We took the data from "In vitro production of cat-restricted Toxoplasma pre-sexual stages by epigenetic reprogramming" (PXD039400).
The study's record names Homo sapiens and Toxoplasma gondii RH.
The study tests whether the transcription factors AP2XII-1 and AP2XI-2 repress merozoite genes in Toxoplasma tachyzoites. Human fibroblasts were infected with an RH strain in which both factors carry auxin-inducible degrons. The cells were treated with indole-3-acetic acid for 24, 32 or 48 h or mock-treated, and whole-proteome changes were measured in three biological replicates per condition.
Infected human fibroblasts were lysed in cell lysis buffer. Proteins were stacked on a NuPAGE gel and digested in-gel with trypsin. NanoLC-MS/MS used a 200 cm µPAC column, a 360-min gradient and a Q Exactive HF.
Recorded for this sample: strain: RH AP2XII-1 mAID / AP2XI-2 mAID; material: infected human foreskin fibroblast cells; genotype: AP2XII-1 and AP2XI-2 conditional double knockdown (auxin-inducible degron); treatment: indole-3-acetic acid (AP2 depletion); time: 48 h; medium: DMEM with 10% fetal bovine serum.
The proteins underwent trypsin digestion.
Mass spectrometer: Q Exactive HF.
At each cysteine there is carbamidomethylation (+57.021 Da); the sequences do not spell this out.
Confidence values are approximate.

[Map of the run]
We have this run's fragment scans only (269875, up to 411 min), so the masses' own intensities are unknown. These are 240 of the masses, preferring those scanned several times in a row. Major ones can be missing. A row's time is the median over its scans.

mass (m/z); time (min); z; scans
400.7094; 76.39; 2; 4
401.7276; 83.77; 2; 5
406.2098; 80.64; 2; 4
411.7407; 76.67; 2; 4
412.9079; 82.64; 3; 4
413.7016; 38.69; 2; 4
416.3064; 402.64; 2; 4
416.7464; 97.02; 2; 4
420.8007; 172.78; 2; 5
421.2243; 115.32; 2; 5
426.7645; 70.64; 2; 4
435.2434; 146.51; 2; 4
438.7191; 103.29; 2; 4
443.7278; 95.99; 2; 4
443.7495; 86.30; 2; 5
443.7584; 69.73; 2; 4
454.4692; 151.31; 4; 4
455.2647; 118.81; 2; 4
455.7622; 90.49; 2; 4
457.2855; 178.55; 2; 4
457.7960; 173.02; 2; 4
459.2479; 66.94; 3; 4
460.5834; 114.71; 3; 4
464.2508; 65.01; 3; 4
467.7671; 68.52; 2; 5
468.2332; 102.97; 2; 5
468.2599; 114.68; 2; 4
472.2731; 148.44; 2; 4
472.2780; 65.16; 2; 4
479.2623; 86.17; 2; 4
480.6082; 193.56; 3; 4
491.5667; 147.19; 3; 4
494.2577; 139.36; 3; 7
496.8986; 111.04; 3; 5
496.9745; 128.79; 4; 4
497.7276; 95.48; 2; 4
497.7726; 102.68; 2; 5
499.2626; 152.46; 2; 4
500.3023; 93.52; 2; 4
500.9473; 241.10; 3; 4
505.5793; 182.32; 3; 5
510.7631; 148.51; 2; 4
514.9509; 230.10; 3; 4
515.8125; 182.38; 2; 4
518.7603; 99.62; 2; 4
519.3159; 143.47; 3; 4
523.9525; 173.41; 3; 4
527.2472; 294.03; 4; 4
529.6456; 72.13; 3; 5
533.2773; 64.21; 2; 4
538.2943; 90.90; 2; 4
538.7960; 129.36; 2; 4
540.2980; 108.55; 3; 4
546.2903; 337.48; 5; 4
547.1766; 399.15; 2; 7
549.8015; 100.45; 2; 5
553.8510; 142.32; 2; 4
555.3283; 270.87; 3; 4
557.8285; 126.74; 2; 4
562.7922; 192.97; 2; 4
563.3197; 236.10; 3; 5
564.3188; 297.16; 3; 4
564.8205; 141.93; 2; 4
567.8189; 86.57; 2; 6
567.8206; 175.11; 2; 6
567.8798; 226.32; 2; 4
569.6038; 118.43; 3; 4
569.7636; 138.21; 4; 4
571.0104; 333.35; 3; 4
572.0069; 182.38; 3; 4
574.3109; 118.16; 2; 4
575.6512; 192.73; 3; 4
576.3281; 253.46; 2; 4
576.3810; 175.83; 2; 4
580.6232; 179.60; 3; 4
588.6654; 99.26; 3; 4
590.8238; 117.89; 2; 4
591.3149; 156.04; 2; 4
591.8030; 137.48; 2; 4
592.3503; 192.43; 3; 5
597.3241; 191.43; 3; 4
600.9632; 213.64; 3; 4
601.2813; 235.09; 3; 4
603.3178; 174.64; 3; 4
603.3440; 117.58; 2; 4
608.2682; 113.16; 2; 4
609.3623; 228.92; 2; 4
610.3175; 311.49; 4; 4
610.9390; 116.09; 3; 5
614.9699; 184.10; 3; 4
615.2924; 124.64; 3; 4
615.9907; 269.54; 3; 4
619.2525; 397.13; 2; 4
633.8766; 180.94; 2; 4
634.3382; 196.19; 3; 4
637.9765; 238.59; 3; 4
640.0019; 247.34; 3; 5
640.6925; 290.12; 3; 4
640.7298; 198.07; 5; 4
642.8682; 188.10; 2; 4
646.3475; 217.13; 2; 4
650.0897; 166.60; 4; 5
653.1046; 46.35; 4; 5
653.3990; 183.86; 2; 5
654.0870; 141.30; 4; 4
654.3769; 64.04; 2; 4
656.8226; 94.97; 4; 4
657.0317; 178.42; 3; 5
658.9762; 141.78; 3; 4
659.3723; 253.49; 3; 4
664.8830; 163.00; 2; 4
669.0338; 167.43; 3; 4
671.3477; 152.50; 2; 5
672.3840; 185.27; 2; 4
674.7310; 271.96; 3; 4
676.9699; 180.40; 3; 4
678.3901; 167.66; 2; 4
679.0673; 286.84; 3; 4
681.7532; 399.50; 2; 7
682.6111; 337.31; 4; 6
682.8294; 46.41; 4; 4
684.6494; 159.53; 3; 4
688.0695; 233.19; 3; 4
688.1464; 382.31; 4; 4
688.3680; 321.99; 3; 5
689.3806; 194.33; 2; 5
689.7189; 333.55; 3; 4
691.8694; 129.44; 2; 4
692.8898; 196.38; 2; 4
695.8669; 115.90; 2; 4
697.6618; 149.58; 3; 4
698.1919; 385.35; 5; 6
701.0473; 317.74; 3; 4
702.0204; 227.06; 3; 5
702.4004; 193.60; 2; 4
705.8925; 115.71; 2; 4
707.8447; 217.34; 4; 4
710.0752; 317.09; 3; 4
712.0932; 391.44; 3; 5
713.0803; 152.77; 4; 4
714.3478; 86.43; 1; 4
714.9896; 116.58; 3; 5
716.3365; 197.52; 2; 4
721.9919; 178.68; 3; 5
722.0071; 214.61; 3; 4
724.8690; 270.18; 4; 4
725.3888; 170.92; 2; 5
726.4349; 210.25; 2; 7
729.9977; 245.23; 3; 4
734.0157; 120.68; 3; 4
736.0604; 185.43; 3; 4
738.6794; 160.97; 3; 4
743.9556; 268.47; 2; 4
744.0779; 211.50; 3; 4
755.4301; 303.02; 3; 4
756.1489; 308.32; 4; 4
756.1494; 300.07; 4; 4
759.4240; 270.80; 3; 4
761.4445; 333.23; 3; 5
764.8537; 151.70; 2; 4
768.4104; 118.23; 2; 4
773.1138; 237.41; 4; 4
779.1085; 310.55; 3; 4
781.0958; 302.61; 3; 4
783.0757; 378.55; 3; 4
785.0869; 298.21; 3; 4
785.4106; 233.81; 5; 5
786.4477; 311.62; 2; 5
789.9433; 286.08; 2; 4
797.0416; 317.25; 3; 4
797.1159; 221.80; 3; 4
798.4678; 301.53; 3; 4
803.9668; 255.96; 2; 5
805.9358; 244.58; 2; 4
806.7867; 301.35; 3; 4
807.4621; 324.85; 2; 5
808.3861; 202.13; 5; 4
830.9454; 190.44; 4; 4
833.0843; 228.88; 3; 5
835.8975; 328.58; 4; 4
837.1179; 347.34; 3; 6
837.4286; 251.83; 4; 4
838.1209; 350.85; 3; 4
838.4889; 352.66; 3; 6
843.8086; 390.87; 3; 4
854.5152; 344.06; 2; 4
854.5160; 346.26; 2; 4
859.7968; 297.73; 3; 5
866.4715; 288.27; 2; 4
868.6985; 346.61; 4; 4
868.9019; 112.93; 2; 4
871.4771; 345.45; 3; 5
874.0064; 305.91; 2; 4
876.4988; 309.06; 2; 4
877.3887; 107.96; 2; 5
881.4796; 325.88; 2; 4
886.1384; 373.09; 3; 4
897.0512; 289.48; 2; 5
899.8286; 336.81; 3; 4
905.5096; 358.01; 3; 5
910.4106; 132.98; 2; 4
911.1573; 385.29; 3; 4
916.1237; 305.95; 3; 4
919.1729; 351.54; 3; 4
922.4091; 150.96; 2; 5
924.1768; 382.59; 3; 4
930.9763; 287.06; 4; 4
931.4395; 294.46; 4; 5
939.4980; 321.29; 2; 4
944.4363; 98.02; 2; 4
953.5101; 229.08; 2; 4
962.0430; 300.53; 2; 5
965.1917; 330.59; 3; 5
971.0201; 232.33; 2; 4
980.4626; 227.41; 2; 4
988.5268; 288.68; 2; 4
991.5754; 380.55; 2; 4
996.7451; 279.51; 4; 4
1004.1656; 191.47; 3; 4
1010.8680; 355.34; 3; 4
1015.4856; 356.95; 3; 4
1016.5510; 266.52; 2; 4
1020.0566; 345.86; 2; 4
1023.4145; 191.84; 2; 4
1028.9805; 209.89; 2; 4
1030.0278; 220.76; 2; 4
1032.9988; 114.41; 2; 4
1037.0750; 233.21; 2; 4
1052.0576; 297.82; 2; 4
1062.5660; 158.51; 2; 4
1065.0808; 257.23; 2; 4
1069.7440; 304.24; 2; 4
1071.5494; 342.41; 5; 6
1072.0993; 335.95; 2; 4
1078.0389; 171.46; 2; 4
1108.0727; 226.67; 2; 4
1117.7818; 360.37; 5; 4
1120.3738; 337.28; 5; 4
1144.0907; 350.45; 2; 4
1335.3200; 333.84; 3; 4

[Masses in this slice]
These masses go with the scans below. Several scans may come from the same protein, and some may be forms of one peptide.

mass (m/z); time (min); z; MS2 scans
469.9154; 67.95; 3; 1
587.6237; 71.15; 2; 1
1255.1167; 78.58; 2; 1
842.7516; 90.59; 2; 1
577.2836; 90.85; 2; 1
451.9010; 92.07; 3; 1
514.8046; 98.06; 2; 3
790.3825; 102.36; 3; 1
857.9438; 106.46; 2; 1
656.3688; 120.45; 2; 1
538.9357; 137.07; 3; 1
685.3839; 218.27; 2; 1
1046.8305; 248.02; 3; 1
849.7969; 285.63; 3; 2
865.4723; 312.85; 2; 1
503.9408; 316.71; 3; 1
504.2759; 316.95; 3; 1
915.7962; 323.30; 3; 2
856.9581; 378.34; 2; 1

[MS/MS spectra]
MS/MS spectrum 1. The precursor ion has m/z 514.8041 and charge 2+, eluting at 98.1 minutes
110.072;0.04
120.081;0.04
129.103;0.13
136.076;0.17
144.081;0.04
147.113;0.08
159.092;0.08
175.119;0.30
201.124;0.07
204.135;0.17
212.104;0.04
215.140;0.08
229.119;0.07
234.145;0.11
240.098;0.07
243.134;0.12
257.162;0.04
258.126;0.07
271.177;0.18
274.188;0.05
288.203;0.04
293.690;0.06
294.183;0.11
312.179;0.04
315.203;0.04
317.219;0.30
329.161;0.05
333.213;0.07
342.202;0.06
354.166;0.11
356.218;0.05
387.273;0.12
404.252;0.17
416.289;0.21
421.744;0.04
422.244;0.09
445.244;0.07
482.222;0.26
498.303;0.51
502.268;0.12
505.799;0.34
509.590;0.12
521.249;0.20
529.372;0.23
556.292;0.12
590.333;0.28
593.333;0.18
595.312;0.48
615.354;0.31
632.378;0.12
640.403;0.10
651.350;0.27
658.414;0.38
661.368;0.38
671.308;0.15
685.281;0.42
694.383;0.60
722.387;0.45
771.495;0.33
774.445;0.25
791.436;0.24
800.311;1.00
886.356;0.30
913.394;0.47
Proposed sequence: QELEIVLGK - near certain
Source protein: Mago nashi family protein 2 (TGVEG_267420, A0A125YHL8, Toxoplasma gondii)
Fragment matches: 129.103 [y_1-18], 147.113 [y_1], 204.135 [y_2], 240.098 [b_2-18], 317.219 [y_3], 342.202 [internal EIV], 354.166 [b_3-17], 356.218 [internal LEI], 416.289 [y_4], 482.222 [b_4-18], 505.799 [p-18^2], 529.372 [y_5], 595.312 [b_5-18], 640.403 [y_6-18], 658.414 [y_6], 694.383 [b_6-18], 771.495 [y_7]

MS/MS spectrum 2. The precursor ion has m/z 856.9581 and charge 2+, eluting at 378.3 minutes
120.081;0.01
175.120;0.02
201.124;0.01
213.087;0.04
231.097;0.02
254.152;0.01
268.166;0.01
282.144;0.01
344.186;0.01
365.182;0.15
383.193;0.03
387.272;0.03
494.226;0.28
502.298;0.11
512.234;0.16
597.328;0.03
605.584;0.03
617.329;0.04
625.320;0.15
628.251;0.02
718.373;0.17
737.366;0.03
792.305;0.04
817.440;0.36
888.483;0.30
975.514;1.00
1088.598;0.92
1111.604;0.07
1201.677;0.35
Proposed sequence: [-17.0265]-QAVTEILSAVTDDVLR - near certain
Source protein: RING-type E3 ubiquitin transferase (BN1205_073250, B9QAY8, Toxoplasma gondii)
Fragment matches: 175.120 [y_1], 201.124 [internal VT], 213.087 [internal TE-18], 231.097 [internal TE], 254.152 [a_3], 282.144 [b_3], 365.182 [b_4-18], 383.193 [b_4], 387.272 [y_3], 494.226 [b_5-18], 502.298 [y_4], 512.234 [b_5], 597.328 [a_6], 617.329 [y_5], 625.320 [b_6], 718.373 [y_6], 817.440 [y_7], 888.483 [y_8], 975.514 [y_9], 1088.598 [y_10], 1201.677 [y_11]

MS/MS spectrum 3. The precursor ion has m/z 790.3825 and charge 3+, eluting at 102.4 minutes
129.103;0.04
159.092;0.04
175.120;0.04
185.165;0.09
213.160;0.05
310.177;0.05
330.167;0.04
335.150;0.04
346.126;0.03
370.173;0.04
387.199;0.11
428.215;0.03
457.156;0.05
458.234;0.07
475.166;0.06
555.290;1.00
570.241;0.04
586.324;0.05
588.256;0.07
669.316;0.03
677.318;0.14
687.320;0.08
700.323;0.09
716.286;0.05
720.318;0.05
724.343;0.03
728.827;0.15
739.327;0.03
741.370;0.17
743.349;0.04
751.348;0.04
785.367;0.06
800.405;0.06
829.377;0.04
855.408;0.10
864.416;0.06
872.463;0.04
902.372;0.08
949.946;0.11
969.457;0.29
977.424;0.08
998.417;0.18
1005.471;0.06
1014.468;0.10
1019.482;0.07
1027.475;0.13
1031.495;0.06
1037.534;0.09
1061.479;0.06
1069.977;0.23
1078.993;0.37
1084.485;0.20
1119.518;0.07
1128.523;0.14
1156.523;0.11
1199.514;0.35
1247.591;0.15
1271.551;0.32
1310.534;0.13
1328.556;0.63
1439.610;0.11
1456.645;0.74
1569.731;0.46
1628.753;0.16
Proposed sequence: IVEESEIIKEDDNNWPAPDR - near certain
Source protein: Mago nashi family protein 2 (TGVEG_267420, A0A125YHL8, Toxoplasma gondii)
Fragment matches: 159.092 [immonium W], 175.120 [y_1], 185.165 [a_2], 213.160 [b_2], 330.167 [internal SEI], 346.126 [internal EES], 370.173 [y_3-17], 387.199 [y_3], 428.215 [y_7^2], 458.234 [y_4], 475.166 [internal EESE], 555.290 [y_5], 669.316 [b_6-18], 687.320 [b_6], 720.318 [y_12-17^2], 724.343 [y_6-17], 728.827 [y_12^2], 741.370 [y_6], 785.367 [y_13^2], 800.405 [b_7], 855.408 [y_7], 949.946 [y_16^2], 969.457 [y_8], 1005.471 [y_17-18^2], 1014.468 [y_17^2], 1031.495 [b_18-18^2], 1069.977 [y_18-18^2], 1078.993 [y_18^2], 1084.485 [y_9], 1119.518 [y_19-18^2], 1128.523 [y_19^2], 1199.514 [y_10], 1310.534 [y_11-18], 1328.556 [y_11], 1439.610 [y_12-17], 1456.645 [y_12], 1569.731 [y_13], 1628.753 [b_14]

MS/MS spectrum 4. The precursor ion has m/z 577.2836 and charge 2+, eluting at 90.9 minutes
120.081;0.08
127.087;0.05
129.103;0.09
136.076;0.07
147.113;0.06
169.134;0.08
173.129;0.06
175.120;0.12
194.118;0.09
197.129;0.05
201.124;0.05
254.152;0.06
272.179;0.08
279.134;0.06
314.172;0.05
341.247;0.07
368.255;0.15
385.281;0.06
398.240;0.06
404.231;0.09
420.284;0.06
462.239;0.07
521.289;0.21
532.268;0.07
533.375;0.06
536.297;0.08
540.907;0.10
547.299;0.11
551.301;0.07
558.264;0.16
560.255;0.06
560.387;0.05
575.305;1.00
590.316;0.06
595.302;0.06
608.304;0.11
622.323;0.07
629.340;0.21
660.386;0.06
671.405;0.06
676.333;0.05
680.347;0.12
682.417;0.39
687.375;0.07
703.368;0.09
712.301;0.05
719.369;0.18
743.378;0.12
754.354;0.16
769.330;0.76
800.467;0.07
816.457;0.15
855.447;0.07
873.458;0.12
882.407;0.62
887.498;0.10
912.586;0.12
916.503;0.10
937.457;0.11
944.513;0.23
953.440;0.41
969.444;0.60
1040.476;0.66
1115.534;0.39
Proposed sequence: LSASDEFWAK - near certain
Source protein: RING-type E3 ubiquitin transferase (BN1205_073250, B9QAY8, Toxoplasma gondii)
Fragment matches: 120.081 [immonium F], 129.103 [y_1-18], 147.113 [y_1], 173.129 [a_2], 201.124 [b_2], 254.152 [b_3-18], 404.231 [y_3], 551.301 [y_4], 680.347 [y_5], 882.407 [y_7], 953.440 [y_8], 1040.476 [y_9]

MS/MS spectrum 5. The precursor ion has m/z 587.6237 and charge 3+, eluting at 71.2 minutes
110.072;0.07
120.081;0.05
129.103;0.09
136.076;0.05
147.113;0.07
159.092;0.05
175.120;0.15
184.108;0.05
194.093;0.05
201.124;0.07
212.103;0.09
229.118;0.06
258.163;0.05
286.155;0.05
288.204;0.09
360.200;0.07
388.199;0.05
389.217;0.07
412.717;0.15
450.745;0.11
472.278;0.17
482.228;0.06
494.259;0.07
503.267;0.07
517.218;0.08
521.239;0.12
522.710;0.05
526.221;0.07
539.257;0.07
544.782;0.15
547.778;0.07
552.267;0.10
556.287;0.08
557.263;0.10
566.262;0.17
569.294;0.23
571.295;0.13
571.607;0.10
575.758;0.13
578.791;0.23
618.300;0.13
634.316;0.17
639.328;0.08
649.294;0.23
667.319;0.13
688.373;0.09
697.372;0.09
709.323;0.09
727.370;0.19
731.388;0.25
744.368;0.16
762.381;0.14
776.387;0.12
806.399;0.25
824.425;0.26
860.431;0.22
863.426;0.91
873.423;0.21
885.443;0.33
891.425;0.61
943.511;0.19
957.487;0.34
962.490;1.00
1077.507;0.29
Proposed sequence: HSSVAGQHCSVFFAVK - near certain
Source protein: RING-type E3 ubiquitin transferase (BN1205_073250, B9QAY8, Toxoplasma gondii)
Fragment matches: 110.072 [immonium H], 120.081 [immonium F], 129.103 [y_1-18], 147.113 [y_1], 517.218 [b_10-18^2], 526.221 [b_10^2], 539.257 [b_6], 547.778 [y_9^2], 575.758 [b_11^2], 649.294 [b_12^2], 667.319 [b_7], 957.487 [y_8], 1077.507 [y_9-17]

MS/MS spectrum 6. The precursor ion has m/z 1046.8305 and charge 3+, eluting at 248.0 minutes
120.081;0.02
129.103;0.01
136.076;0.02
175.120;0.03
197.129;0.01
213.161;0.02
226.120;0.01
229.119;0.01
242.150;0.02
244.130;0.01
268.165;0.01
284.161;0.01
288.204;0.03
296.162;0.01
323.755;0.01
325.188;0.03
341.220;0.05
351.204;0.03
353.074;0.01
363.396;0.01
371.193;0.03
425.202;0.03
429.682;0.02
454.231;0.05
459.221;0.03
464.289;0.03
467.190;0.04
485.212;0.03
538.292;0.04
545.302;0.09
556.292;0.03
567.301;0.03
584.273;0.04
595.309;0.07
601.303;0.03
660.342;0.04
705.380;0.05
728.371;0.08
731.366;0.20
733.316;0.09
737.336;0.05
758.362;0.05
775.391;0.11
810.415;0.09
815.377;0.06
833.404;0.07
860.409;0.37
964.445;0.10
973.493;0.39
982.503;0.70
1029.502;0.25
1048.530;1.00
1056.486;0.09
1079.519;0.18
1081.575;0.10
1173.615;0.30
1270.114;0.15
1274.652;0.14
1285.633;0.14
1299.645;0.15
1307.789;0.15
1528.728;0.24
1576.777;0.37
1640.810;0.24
Proposed sequence: AATSGNVFSFAGSHVEGNMTSLIEADQEIR - very likely
Source protein: Putative transmembrane protein (BN1205_034720, V4Z5W6, Toxoplasma gondii)
Fragment matches: 120.081 [immonium F], 175.120 [y_1], 226.120 [b_3-18], 244.130 [b_3], 288.204 [y_2], 371.193 [internal QEI], 545.302 [y_4], 584.273 [b_7-17], 601.303 [b_7], 660.342 [y_5], 731.366 [y_6], 860.409 [y_7], 964.445 [b_10-18], 973.493 [y_8], 1173.615 [y_10], 1274.652 [y_11], 1576.777 [y_14]

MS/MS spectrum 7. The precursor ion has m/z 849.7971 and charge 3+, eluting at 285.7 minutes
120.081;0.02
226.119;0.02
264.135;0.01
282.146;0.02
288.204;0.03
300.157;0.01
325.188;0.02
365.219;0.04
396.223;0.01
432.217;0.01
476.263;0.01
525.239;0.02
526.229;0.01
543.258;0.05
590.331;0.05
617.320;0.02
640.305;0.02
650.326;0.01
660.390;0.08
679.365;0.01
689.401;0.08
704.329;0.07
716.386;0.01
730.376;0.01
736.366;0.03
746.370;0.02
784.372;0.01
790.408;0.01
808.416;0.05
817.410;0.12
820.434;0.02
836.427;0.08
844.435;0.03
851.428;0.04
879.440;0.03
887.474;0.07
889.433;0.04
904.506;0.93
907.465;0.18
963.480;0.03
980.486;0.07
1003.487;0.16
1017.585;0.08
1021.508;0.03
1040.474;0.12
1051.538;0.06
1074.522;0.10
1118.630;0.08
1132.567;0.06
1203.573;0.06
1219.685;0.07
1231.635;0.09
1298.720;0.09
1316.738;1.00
Proposed sequence: SAAGQQPPVAPQVPTTLPFPLFGAR - very likely
Source protein: RING-type E3 ubiquitin transferase (BN1205_073250, B9QAY8, Toxoplasma gondii)
Fragment matches: 120.081 [immonium F], 226.119 [internal QP], 282.146 [internal PTT-18], 300.157 [internal PTT], 325.188 [internal PQV], 365.219 [internal PPVA], 396.223 [internal VAPQ], 525.239 [b_6-18], 526.229 [b_6-17], 543.258 [b_6], 590.331 [internal PPVAPQ], 640.305 [b_7], 660.390 [y_6], 836.427 [b_9], 887.474 [y_8-17], 904.506 [y_8], 907.465 [b_10], 1017.585 [y_9], 1118.630 [y_10], 1132.567 [b_12], 1219.685 [y_11], 1231.635 [b_13], 1298.720 [y_12-18], 1316.738 [y_12]

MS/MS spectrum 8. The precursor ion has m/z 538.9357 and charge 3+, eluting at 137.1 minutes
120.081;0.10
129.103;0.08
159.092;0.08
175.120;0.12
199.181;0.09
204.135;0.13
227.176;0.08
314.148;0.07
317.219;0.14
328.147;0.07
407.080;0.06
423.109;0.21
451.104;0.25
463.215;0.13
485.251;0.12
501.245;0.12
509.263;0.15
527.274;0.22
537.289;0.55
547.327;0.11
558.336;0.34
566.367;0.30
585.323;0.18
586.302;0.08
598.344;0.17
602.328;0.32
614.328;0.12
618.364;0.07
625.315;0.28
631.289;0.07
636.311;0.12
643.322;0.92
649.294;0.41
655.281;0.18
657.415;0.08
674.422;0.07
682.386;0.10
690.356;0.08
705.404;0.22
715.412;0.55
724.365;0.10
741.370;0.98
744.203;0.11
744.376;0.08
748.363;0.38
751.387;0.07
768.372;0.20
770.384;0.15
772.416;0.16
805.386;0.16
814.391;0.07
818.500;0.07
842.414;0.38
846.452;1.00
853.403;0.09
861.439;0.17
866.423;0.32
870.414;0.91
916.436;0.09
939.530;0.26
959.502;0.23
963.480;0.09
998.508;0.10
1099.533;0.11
Proposed sequence: VPFDASHLVWGSN[+0.9840]GK - very likely
Source protein: RING-type E3 ubiquitin transferase (BN1205_073250, B9QAY8, Toxoplasma gondii)
Fragment matches: 120.081 [immonium F], 129.103 [y_1-18], 159.092 [immonium W], 204.135 [y_2], 463.215 [y_5], 631.289 [y_6-18], 636.311 [y_12^2], 649.294 [y_6], 748.363 [y_7], 861.439 [y_8], 998.508 [y_9]

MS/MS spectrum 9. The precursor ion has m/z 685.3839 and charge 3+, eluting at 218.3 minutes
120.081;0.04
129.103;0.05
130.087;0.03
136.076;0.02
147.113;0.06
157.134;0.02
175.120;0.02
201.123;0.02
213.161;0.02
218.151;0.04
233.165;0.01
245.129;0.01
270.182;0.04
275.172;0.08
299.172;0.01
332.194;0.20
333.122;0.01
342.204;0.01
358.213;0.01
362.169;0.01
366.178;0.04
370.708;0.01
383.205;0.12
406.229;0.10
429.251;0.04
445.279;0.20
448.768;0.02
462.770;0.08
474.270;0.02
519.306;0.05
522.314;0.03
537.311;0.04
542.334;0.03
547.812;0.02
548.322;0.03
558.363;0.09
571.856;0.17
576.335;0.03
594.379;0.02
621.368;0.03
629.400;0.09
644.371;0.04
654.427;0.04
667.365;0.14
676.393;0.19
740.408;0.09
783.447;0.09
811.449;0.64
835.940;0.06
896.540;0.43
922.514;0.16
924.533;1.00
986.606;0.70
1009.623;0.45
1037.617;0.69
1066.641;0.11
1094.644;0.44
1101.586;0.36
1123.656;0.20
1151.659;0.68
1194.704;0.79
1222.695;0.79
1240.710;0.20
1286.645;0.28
Proposed sequence: KWLEHARSSPSLTILAGGK with an M+3 precursor - toss-up
Source protein: Delta-1-pyrroline-5-carboxylate dehydrogenase, mitochondrial (ALDH4A1, P30038, Homo sapiens), if the peptide is right
Fragment matches: 129.103 [y_1-18], 130.087 [y_1-17], 147.113 [y_1], 332.194 [y_4], 383.205 [b_6^2], 445.279 [y_5], 522.314 [y_11^2], 558.363 [y_6]

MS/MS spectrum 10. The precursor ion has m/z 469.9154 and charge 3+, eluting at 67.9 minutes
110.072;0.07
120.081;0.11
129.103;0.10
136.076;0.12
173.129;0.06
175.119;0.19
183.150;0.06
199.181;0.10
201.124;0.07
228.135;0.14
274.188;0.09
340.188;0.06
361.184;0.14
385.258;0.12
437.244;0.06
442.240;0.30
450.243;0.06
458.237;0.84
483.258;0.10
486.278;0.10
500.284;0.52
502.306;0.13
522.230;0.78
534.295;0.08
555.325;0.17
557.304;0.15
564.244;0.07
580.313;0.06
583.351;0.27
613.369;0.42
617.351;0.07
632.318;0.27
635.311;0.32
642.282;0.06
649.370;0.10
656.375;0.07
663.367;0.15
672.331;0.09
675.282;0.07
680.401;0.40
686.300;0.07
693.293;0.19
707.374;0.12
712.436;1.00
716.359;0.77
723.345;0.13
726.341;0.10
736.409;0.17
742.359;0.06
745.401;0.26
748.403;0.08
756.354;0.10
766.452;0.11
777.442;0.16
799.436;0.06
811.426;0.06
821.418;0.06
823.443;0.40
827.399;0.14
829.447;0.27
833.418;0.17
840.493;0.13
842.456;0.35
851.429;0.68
Proposed sequence: KPIYFSDVPGER - near certain
Source protein: Putative transmembrane protein (BN1205_034720, V4Z5W6, Toxoplasma gondii)
Fragment matches: 120.081 [immonium F], 136.076 [immonium Y], 175.119 [y_1], 361.184 [y_3], 458.237 [y_4], 502.306 [b_4], 557.304 [y_5], 649.370 [b_5], 672.331 [y_6], 736.409 [b_6], 833.418 [b_7-18], 851.429 [b_7]

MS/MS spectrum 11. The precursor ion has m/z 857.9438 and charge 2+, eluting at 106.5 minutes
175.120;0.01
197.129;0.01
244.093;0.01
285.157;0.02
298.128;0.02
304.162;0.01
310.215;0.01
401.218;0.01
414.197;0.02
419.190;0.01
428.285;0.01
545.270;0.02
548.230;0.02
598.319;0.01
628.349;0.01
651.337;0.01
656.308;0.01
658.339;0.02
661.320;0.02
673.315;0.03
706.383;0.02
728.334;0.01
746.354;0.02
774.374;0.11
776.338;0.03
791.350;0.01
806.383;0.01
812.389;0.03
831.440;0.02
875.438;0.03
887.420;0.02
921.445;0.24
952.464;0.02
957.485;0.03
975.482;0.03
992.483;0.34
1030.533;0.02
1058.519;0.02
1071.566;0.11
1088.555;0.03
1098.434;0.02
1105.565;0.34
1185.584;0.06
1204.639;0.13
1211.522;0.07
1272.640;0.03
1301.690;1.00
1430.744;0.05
Proposed sequence: VANEPVLAFTQGSPER - near certain
Source protein: Delta-1-pyrroline-5-carboxylate dehydrogenase, mitochondrial (ALDH4A1, P30038, Homo sapiens)
Fragment matches: 175.120 [y_1], 197.129 [internal PV], 244.093 [internal NE], 285.157 [b_3], 304.162 [y_2], 310.215 [internal PVL], 401.218 [y_3], 414.197 [b_4], 545.270 [y_5], 656.308 [y_6-17], 706.383 [b_7-17], 774.374 [y_7], 921.445 [y_8], 992.483 [y_9], 1105.565 [y_10], 1204.639 [y_11], 1301.690 [y_12], 1430.744 [y_13]

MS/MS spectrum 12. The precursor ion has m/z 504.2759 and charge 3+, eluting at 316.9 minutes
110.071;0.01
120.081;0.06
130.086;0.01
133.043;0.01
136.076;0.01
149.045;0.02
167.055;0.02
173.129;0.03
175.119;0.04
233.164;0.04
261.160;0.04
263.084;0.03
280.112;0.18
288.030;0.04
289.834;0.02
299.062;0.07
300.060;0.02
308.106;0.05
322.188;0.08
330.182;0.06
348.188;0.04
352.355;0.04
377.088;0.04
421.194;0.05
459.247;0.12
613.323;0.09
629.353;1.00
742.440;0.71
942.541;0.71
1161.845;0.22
Proposed sequence: CFIFSLIGLHFR with an M+1 precursor - near certain
Source protein: Mago nashi family protein 2 (TGVEG_267420, A0A125YHL8, Toxoplasma gondii)
Fragment matches: 110.071 [immonium H], 120.081 [immonium F], 133.043 [a_1], 175.119 [y_1], 233.164 [internal FI-28], 261.160 [internal FI], 280.112 [a_2], 308.106 [b_2], 322.188 [y_2], 421.194 [b_3], 459.247 [y_3], 629.353 [y_5], 742.440 [y_6], 942.541 [y_8]

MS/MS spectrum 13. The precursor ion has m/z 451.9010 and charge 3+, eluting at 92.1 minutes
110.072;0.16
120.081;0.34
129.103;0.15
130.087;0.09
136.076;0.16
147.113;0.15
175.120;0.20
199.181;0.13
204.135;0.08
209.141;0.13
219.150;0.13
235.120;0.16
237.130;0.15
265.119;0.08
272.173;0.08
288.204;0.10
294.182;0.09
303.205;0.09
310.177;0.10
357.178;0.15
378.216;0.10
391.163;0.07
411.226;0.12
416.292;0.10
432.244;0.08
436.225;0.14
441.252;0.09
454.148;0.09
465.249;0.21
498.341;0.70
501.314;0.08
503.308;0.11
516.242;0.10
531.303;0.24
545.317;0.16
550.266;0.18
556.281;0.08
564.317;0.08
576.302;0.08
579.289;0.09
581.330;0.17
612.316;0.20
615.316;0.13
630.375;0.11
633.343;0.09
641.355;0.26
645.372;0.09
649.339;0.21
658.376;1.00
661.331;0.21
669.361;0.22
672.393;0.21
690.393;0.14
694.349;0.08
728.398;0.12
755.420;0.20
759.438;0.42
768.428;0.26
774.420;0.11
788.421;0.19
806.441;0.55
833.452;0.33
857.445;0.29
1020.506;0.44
Proposed sequence: VPHYFEGLTYK - near certain
Source protein: Putative transmembrane protein (BN1205_034720, V4Z5W6, Toxoplasma gondii)
Fragment matches: 110.072 [immonium H], 120.081 [immonium F], 129.103 [y_1-18], 130.087 [y_1-17], 136.076 [immonium Y], 147.113 [y_1], 310.177 [y_2], 411.226 [y_3], 579.289 [y_9^2], 581.330 [y_5], 857.445 [y_7], 1020.506 [y_8]

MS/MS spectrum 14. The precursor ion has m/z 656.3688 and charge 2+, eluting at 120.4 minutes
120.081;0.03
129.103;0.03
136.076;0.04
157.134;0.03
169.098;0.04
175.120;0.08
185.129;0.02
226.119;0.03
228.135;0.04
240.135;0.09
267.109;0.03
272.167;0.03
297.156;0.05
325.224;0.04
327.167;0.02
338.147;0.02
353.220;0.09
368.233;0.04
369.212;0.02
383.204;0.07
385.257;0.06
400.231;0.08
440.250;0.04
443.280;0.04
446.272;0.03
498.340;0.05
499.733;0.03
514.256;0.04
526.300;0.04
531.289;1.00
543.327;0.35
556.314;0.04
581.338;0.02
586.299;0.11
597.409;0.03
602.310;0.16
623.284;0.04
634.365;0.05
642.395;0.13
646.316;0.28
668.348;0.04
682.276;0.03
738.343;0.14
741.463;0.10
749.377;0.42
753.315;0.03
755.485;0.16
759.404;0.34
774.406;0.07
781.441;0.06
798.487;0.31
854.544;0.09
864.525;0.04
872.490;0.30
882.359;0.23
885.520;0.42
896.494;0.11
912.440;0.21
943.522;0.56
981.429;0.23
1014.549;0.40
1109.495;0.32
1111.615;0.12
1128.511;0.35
Proposed sequence: LSPAALIDPSATR - near certain
Source protein: Putative transmembrane protein (BN1205_034720, V4Z5W6, Toxoplasma gondii)
Fragment matches: 175.120 [y_1], 240.135 [internal PAA], 327.167 [internal SPAA], 353.220 [internal PAAL], 369.212 [b_4], 440.250 [b_5], 514.256 [y_5-17], 531.289 [y_5], 556.314 [y_11^2], 646.316 [y_6], 759.404 [y_7], 781.441 [b_8], 872.490 [y_8], 943.522 [y_9], 1014.549 [y_10], 1111.615 [y_11]
Likely co-fragmented peptide: TGEEQHAEVQVLVPSALR/3 at m/z 655.02, with 446.272 [y_4], 543.327 [y_5], 642.395 [y_6], 682.276 [b_6], 753.315 [b_7], 854.544 [y_8], 882.359 [b_8], 981.429 [b_9], 1109.495 [b_10]

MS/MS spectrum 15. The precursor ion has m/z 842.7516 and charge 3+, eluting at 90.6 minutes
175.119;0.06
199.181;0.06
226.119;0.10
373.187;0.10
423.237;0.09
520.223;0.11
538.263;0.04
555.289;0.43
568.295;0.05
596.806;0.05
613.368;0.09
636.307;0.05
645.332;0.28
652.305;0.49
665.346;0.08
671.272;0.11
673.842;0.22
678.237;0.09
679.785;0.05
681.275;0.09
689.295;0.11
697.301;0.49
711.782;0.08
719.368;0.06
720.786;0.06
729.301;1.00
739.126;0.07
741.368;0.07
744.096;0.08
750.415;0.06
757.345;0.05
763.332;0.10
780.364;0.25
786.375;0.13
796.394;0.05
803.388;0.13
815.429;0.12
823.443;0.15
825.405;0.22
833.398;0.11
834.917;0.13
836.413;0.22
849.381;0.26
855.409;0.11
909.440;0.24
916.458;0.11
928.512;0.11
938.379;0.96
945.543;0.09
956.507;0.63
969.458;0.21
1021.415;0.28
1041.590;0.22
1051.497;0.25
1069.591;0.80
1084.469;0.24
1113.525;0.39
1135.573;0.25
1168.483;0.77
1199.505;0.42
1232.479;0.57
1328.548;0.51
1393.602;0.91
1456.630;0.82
Proposed sequence: RIVEESEIIKEDDNNWPAPDR with an M+1 precursor - near certain
Source protein: Mago nashi family protein 2 (TGVEG_267420, A0A125YHL8, Toxoplasma gondii)
Fragment matches: 175.119 [y_1], 538.263 [y_5-17], 555.289 [y_5], 741.368 [y_6], 825.405 [b_7-18], 833.398 [y_14-17^2], 836.413 [p-18^3], 855.409 [y_7], 928.512 [a_8], 956.507 [b_8], 969.458 [y_8], 1041.590 [a_9], 1069.591 [b_9], 1084.469 [y_9], 1199.505 [y_10], 1328.548 [y_11], 1456.630 [y_12]

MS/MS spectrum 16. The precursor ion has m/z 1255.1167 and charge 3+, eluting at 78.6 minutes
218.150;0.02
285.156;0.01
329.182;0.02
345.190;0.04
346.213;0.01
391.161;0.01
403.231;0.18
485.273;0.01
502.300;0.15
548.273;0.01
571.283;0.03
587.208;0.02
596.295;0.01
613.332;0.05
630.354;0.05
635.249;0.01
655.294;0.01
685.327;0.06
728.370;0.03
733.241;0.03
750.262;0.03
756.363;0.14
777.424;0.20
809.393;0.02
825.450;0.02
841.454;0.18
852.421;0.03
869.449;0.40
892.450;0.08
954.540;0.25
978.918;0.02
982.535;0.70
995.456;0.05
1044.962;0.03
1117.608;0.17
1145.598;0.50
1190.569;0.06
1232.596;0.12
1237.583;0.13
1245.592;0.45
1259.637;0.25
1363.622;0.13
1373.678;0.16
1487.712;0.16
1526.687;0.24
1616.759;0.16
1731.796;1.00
Proposed sequence: no peptide assigned

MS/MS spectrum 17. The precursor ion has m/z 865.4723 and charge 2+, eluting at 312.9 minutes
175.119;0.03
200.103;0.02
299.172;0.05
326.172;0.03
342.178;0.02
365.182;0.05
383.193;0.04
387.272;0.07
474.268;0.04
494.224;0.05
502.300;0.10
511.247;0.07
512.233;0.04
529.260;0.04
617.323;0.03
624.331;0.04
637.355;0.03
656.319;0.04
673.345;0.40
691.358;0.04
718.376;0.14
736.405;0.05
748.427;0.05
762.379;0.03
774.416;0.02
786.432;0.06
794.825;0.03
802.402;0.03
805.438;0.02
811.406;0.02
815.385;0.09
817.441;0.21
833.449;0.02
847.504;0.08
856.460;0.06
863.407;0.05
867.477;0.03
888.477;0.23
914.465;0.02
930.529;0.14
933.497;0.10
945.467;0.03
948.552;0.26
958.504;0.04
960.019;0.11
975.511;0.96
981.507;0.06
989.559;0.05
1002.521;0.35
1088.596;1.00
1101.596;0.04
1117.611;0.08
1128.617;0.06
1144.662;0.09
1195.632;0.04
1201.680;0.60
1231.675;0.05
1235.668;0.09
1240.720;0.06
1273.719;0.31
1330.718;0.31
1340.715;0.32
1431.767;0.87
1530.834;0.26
Relative to scan 2, the neutral mass is about 17.03 Da heavier. Shared peaks include scan 2's y_4, y_5, y_6, y_7, y_8, y_9, y_10 and y_11. Shifted by that mass: scan 2's b_3 to 299.172, b_5 to 529.260.
Proposed sequence: QAVTEILSAVTDDVLR - near certain
Source protein: RING-type E3 ubiquitin transferase (BN1205_073250, B9QAY8, Toxoplasma gondii)
Fragment matches: 175.119 [y_1], 200.103 [b_2], 299.172 [b_3], 383.193 [b_4-17], 387.272 [y_3], 502.300 [y_4], 511.247 [b_5-18], 512.233 [b_5-17], 529.260 [b_5], 617.323 [y_5], 624.331 [b_6-18], 718.376 [y_6], 817.441 [y_7], 856.460 [p-18^2], 888.477 [y_8], 975.511 [y_9], 1088.596 [y_10], 1201.680 [y_11], 1330.718 [y_12], 1431.767 [y_13], 1530.834 [y_14]

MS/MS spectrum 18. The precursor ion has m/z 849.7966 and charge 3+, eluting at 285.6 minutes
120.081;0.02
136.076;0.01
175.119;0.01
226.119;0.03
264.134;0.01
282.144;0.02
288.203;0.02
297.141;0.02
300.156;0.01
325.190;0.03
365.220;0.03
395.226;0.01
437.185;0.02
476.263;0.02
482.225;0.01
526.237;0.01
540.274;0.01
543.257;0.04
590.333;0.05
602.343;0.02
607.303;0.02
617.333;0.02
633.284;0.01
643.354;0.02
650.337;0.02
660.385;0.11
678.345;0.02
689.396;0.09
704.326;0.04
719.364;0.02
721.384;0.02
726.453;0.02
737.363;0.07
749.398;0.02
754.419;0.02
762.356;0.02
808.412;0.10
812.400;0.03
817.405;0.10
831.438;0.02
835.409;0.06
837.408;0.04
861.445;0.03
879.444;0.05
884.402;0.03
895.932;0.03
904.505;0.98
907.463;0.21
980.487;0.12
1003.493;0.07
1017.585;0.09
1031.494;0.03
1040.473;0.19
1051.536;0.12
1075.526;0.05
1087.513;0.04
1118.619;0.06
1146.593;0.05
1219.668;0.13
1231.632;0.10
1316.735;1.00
Same precursor as scan 7 and at about the same time. Recurring here: that scan's b_10, b_13, y_6, y_8, y_9, y_10, y_11 and y_12.
Proposed sequence: SAAGQQPPVAPQVPTTLPFPLFGAR - very likely
Source protein: RING-type E3 ubiquitin transferase (BN1205_073250, B9QAY8, Toxoplasma gondii)
Fragment matches: 120.081 [immonium F], 175.119 [y_1], 226.119 [internal QP], 282.144 [internal PTT-18], 300.156 [internal PTT], 325.190 [internal PQV], 365.220 [internal PPVA], 543.257 [b_6], 590.333 [internal PPVAPQ], 643.354 [y_6-17], 660.385 [y_6], 737.363 [b_8], 904.505 [y_8], 907.463 [b_10], 1017.585 [y_9], 1118.619 [y_10], 1219.668 [y_11], 1231.632 [b_13], 1316.735 [y_12]

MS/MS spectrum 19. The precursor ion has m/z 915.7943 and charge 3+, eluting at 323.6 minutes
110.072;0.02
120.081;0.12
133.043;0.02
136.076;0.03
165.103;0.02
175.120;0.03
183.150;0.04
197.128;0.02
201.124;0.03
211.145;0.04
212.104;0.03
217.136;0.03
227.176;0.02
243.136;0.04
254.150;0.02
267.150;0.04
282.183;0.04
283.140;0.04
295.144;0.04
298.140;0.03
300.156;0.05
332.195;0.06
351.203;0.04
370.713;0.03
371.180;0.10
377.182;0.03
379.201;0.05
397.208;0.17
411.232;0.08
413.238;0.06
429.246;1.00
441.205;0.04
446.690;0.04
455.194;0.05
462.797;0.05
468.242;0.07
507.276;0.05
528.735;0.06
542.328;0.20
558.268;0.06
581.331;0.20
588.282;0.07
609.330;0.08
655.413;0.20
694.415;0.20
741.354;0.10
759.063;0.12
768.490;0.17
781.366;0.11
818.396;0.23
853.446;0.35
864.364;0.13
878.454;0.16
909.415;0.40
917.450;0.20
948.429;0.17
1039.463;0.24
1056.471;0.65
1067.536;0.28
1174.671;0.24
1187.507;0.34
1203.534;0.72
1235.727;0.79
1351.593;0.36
Proposed sequence: QLHQQGGCFFFCPLADALLIPNAK - very likely
Source protein: RING-type E3 ubiquitin transferase (BN1205_073250, B9QAY8, Toxoplasma gondii)
Fragment matches: 110.072 [immonium H], 120.081 [immonium F], 133.043 [immonium C(cam)], 183.150 [internal PL-28], 201.124 [y_2-17], 211.145 [internal PL], 212.104 [internal PN], 227.176 [internal LL], 267.150 [internal FF-28], 282.183 [internal PLA], 283.140 [internal PNA], 295.144 [internal FF], 300.156 [internal LAD], 332.195 [y_3], 397.208 [internal PLAD], 411.232 [y_4-18], 413.238 [internal DALL], 429.246 [y_4], 446.690 [b_8-17^2], 468.242 [internal PLADA], 507.276 [b_4], 528.735 [b_9^2], 542.328 [y_5], 581.331 [internal PLADAL], 655.413 [y_6], 768.490 [y_7], 909.415 [b_8], 1056.471 [b_9], 1203.534 [b_10], 1235.727 [y_12]

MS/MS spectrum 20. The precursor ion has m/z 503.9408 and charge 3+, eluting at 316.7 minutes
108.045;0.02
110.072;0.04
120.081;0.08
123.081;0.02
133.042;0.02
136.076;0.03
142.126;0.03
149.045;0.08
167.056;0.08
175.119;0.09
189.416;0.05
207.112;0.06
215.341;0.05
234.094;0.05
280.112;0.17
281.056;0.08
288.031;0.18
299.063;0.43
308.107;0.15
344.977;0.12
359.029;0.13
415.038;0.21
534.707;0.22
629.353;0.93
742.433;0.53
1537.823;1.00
Proposed sequence: CFIFSLIGLHFR - very likely
Source protein: Mago nashi family protein 2 (TGVEG_267420, A0A125YHL8, Toxoplasma gondii)
Fragment matches: 110.072 [immonium H], 120.081 [immonium F], 133.042 [a_1], 175.119 [y_1], 280.112 [a_2], 308.107 [b_2], 629.353 [y_5], 742.433 [y_6]

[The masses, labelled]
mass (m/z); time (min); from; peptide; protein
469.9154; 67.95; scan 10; KPIYFSDVPGER; Putative transmembrane protein (V4Z5W6)
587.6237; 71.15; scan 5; HSSVAGQHCSVFFAVK; RING-type E3 ubiquitin transferase (B9QAY8)
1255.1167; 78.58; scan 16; unassigned; -
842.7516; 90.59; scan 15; RIVEESEIIKEDDNNWPAPDR with an M+1 precursor; Mago nashi family protein 2 (A0A125YHL8)
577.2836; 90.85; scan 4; LSASDEFWAK; RING-type E3 ubiquitin transferase (B9QAY8)
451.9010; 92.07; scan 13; VPHYFEGLTYK; Putative transmembrane protein (V4Z5W6)
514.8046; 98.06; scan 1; QELEIVLGK; Mago nashi family protein 2 (A0A125YHL8)
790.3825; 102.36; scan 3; IVEESEIIKEDDNNWPAPDR; Mago nashi family protein 2 (A0A125YHL8)
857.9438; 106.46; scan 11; VANEPVLAFTQGSPER; ALDH4A1
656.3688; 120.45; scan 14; LSPAALIDPSATR; Putative transmembrane protein (V4Z5W6)
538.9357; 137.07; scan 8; VPFDASHLVWGSN[+0.9840]GK; RING-type E3 ubiquitin transferase (B9QAY8)
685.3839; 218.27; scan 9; KWLEHARSSPSLTILAGGK with an M+3 precursor (uncertain); ALDH4A1, if the peptide is right
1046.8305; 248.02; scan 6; AATSGNVFSFAGSHVEGNMTSLIEADQEIR; Putative transmembrane protein (V4Z5W6)
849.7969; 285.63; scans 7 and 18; SAAGQQPPVAPQVPTTLPFPLFGAR; RING-type E3 ubiquitin transferase (B9QAY8)
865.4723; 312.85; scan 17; QAVTEILSAVTDDVLR; RING-type E3 ubiquitin transferase (B9QAY8)
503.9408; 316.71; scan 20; CFIFSLIGLHFR; Mago nashi family protein 2 (A0A125YHL8)
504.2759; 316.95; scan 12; CFIFSLIGLHFR with an M+1 precursor; Mago nashi family protein 2 (A0A125YHL8)
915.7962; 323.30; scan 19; QLHQQGGCFFFCPLADALLIPNAK; RING-type E3 ubiquitin transferase (B9QAY8)
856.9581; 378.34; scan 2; [-17.0265]-QAVTEILSAVTDDVLR; RING-type E3 ubiquitin transferase (B9QAY8)

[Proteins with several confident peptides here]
- Scans 1, 3, 12, 15 and 20: 4 peptides of Mago nashi family protein 2 (TGVEG_267420, A0A125YHL8, Toxoplasma gondii). These scans cover residues 118-138, 142-150 and 187-198 of its 202 residues.
- Scans 2, 4, 5, 7, 8, 17, 18 and 19: 6 peptides of RING-type E3 ubiquitin transferase (BN1205_073250, B9QAY8, Toxoplasma gondii). These scans cover residues 194-203, 213-237, 417-432, 575-589 and 597-636 of its 1106 residues.
- Scans 6, 10, 13 and 14: 4 peptides of Putative transmembrane protein (BN1205_034720, V4Z5W6, Toxoplasma gondii). These scans cover residues 435-447, 629-658, 972-982 and 987-998 of its 1015 residues.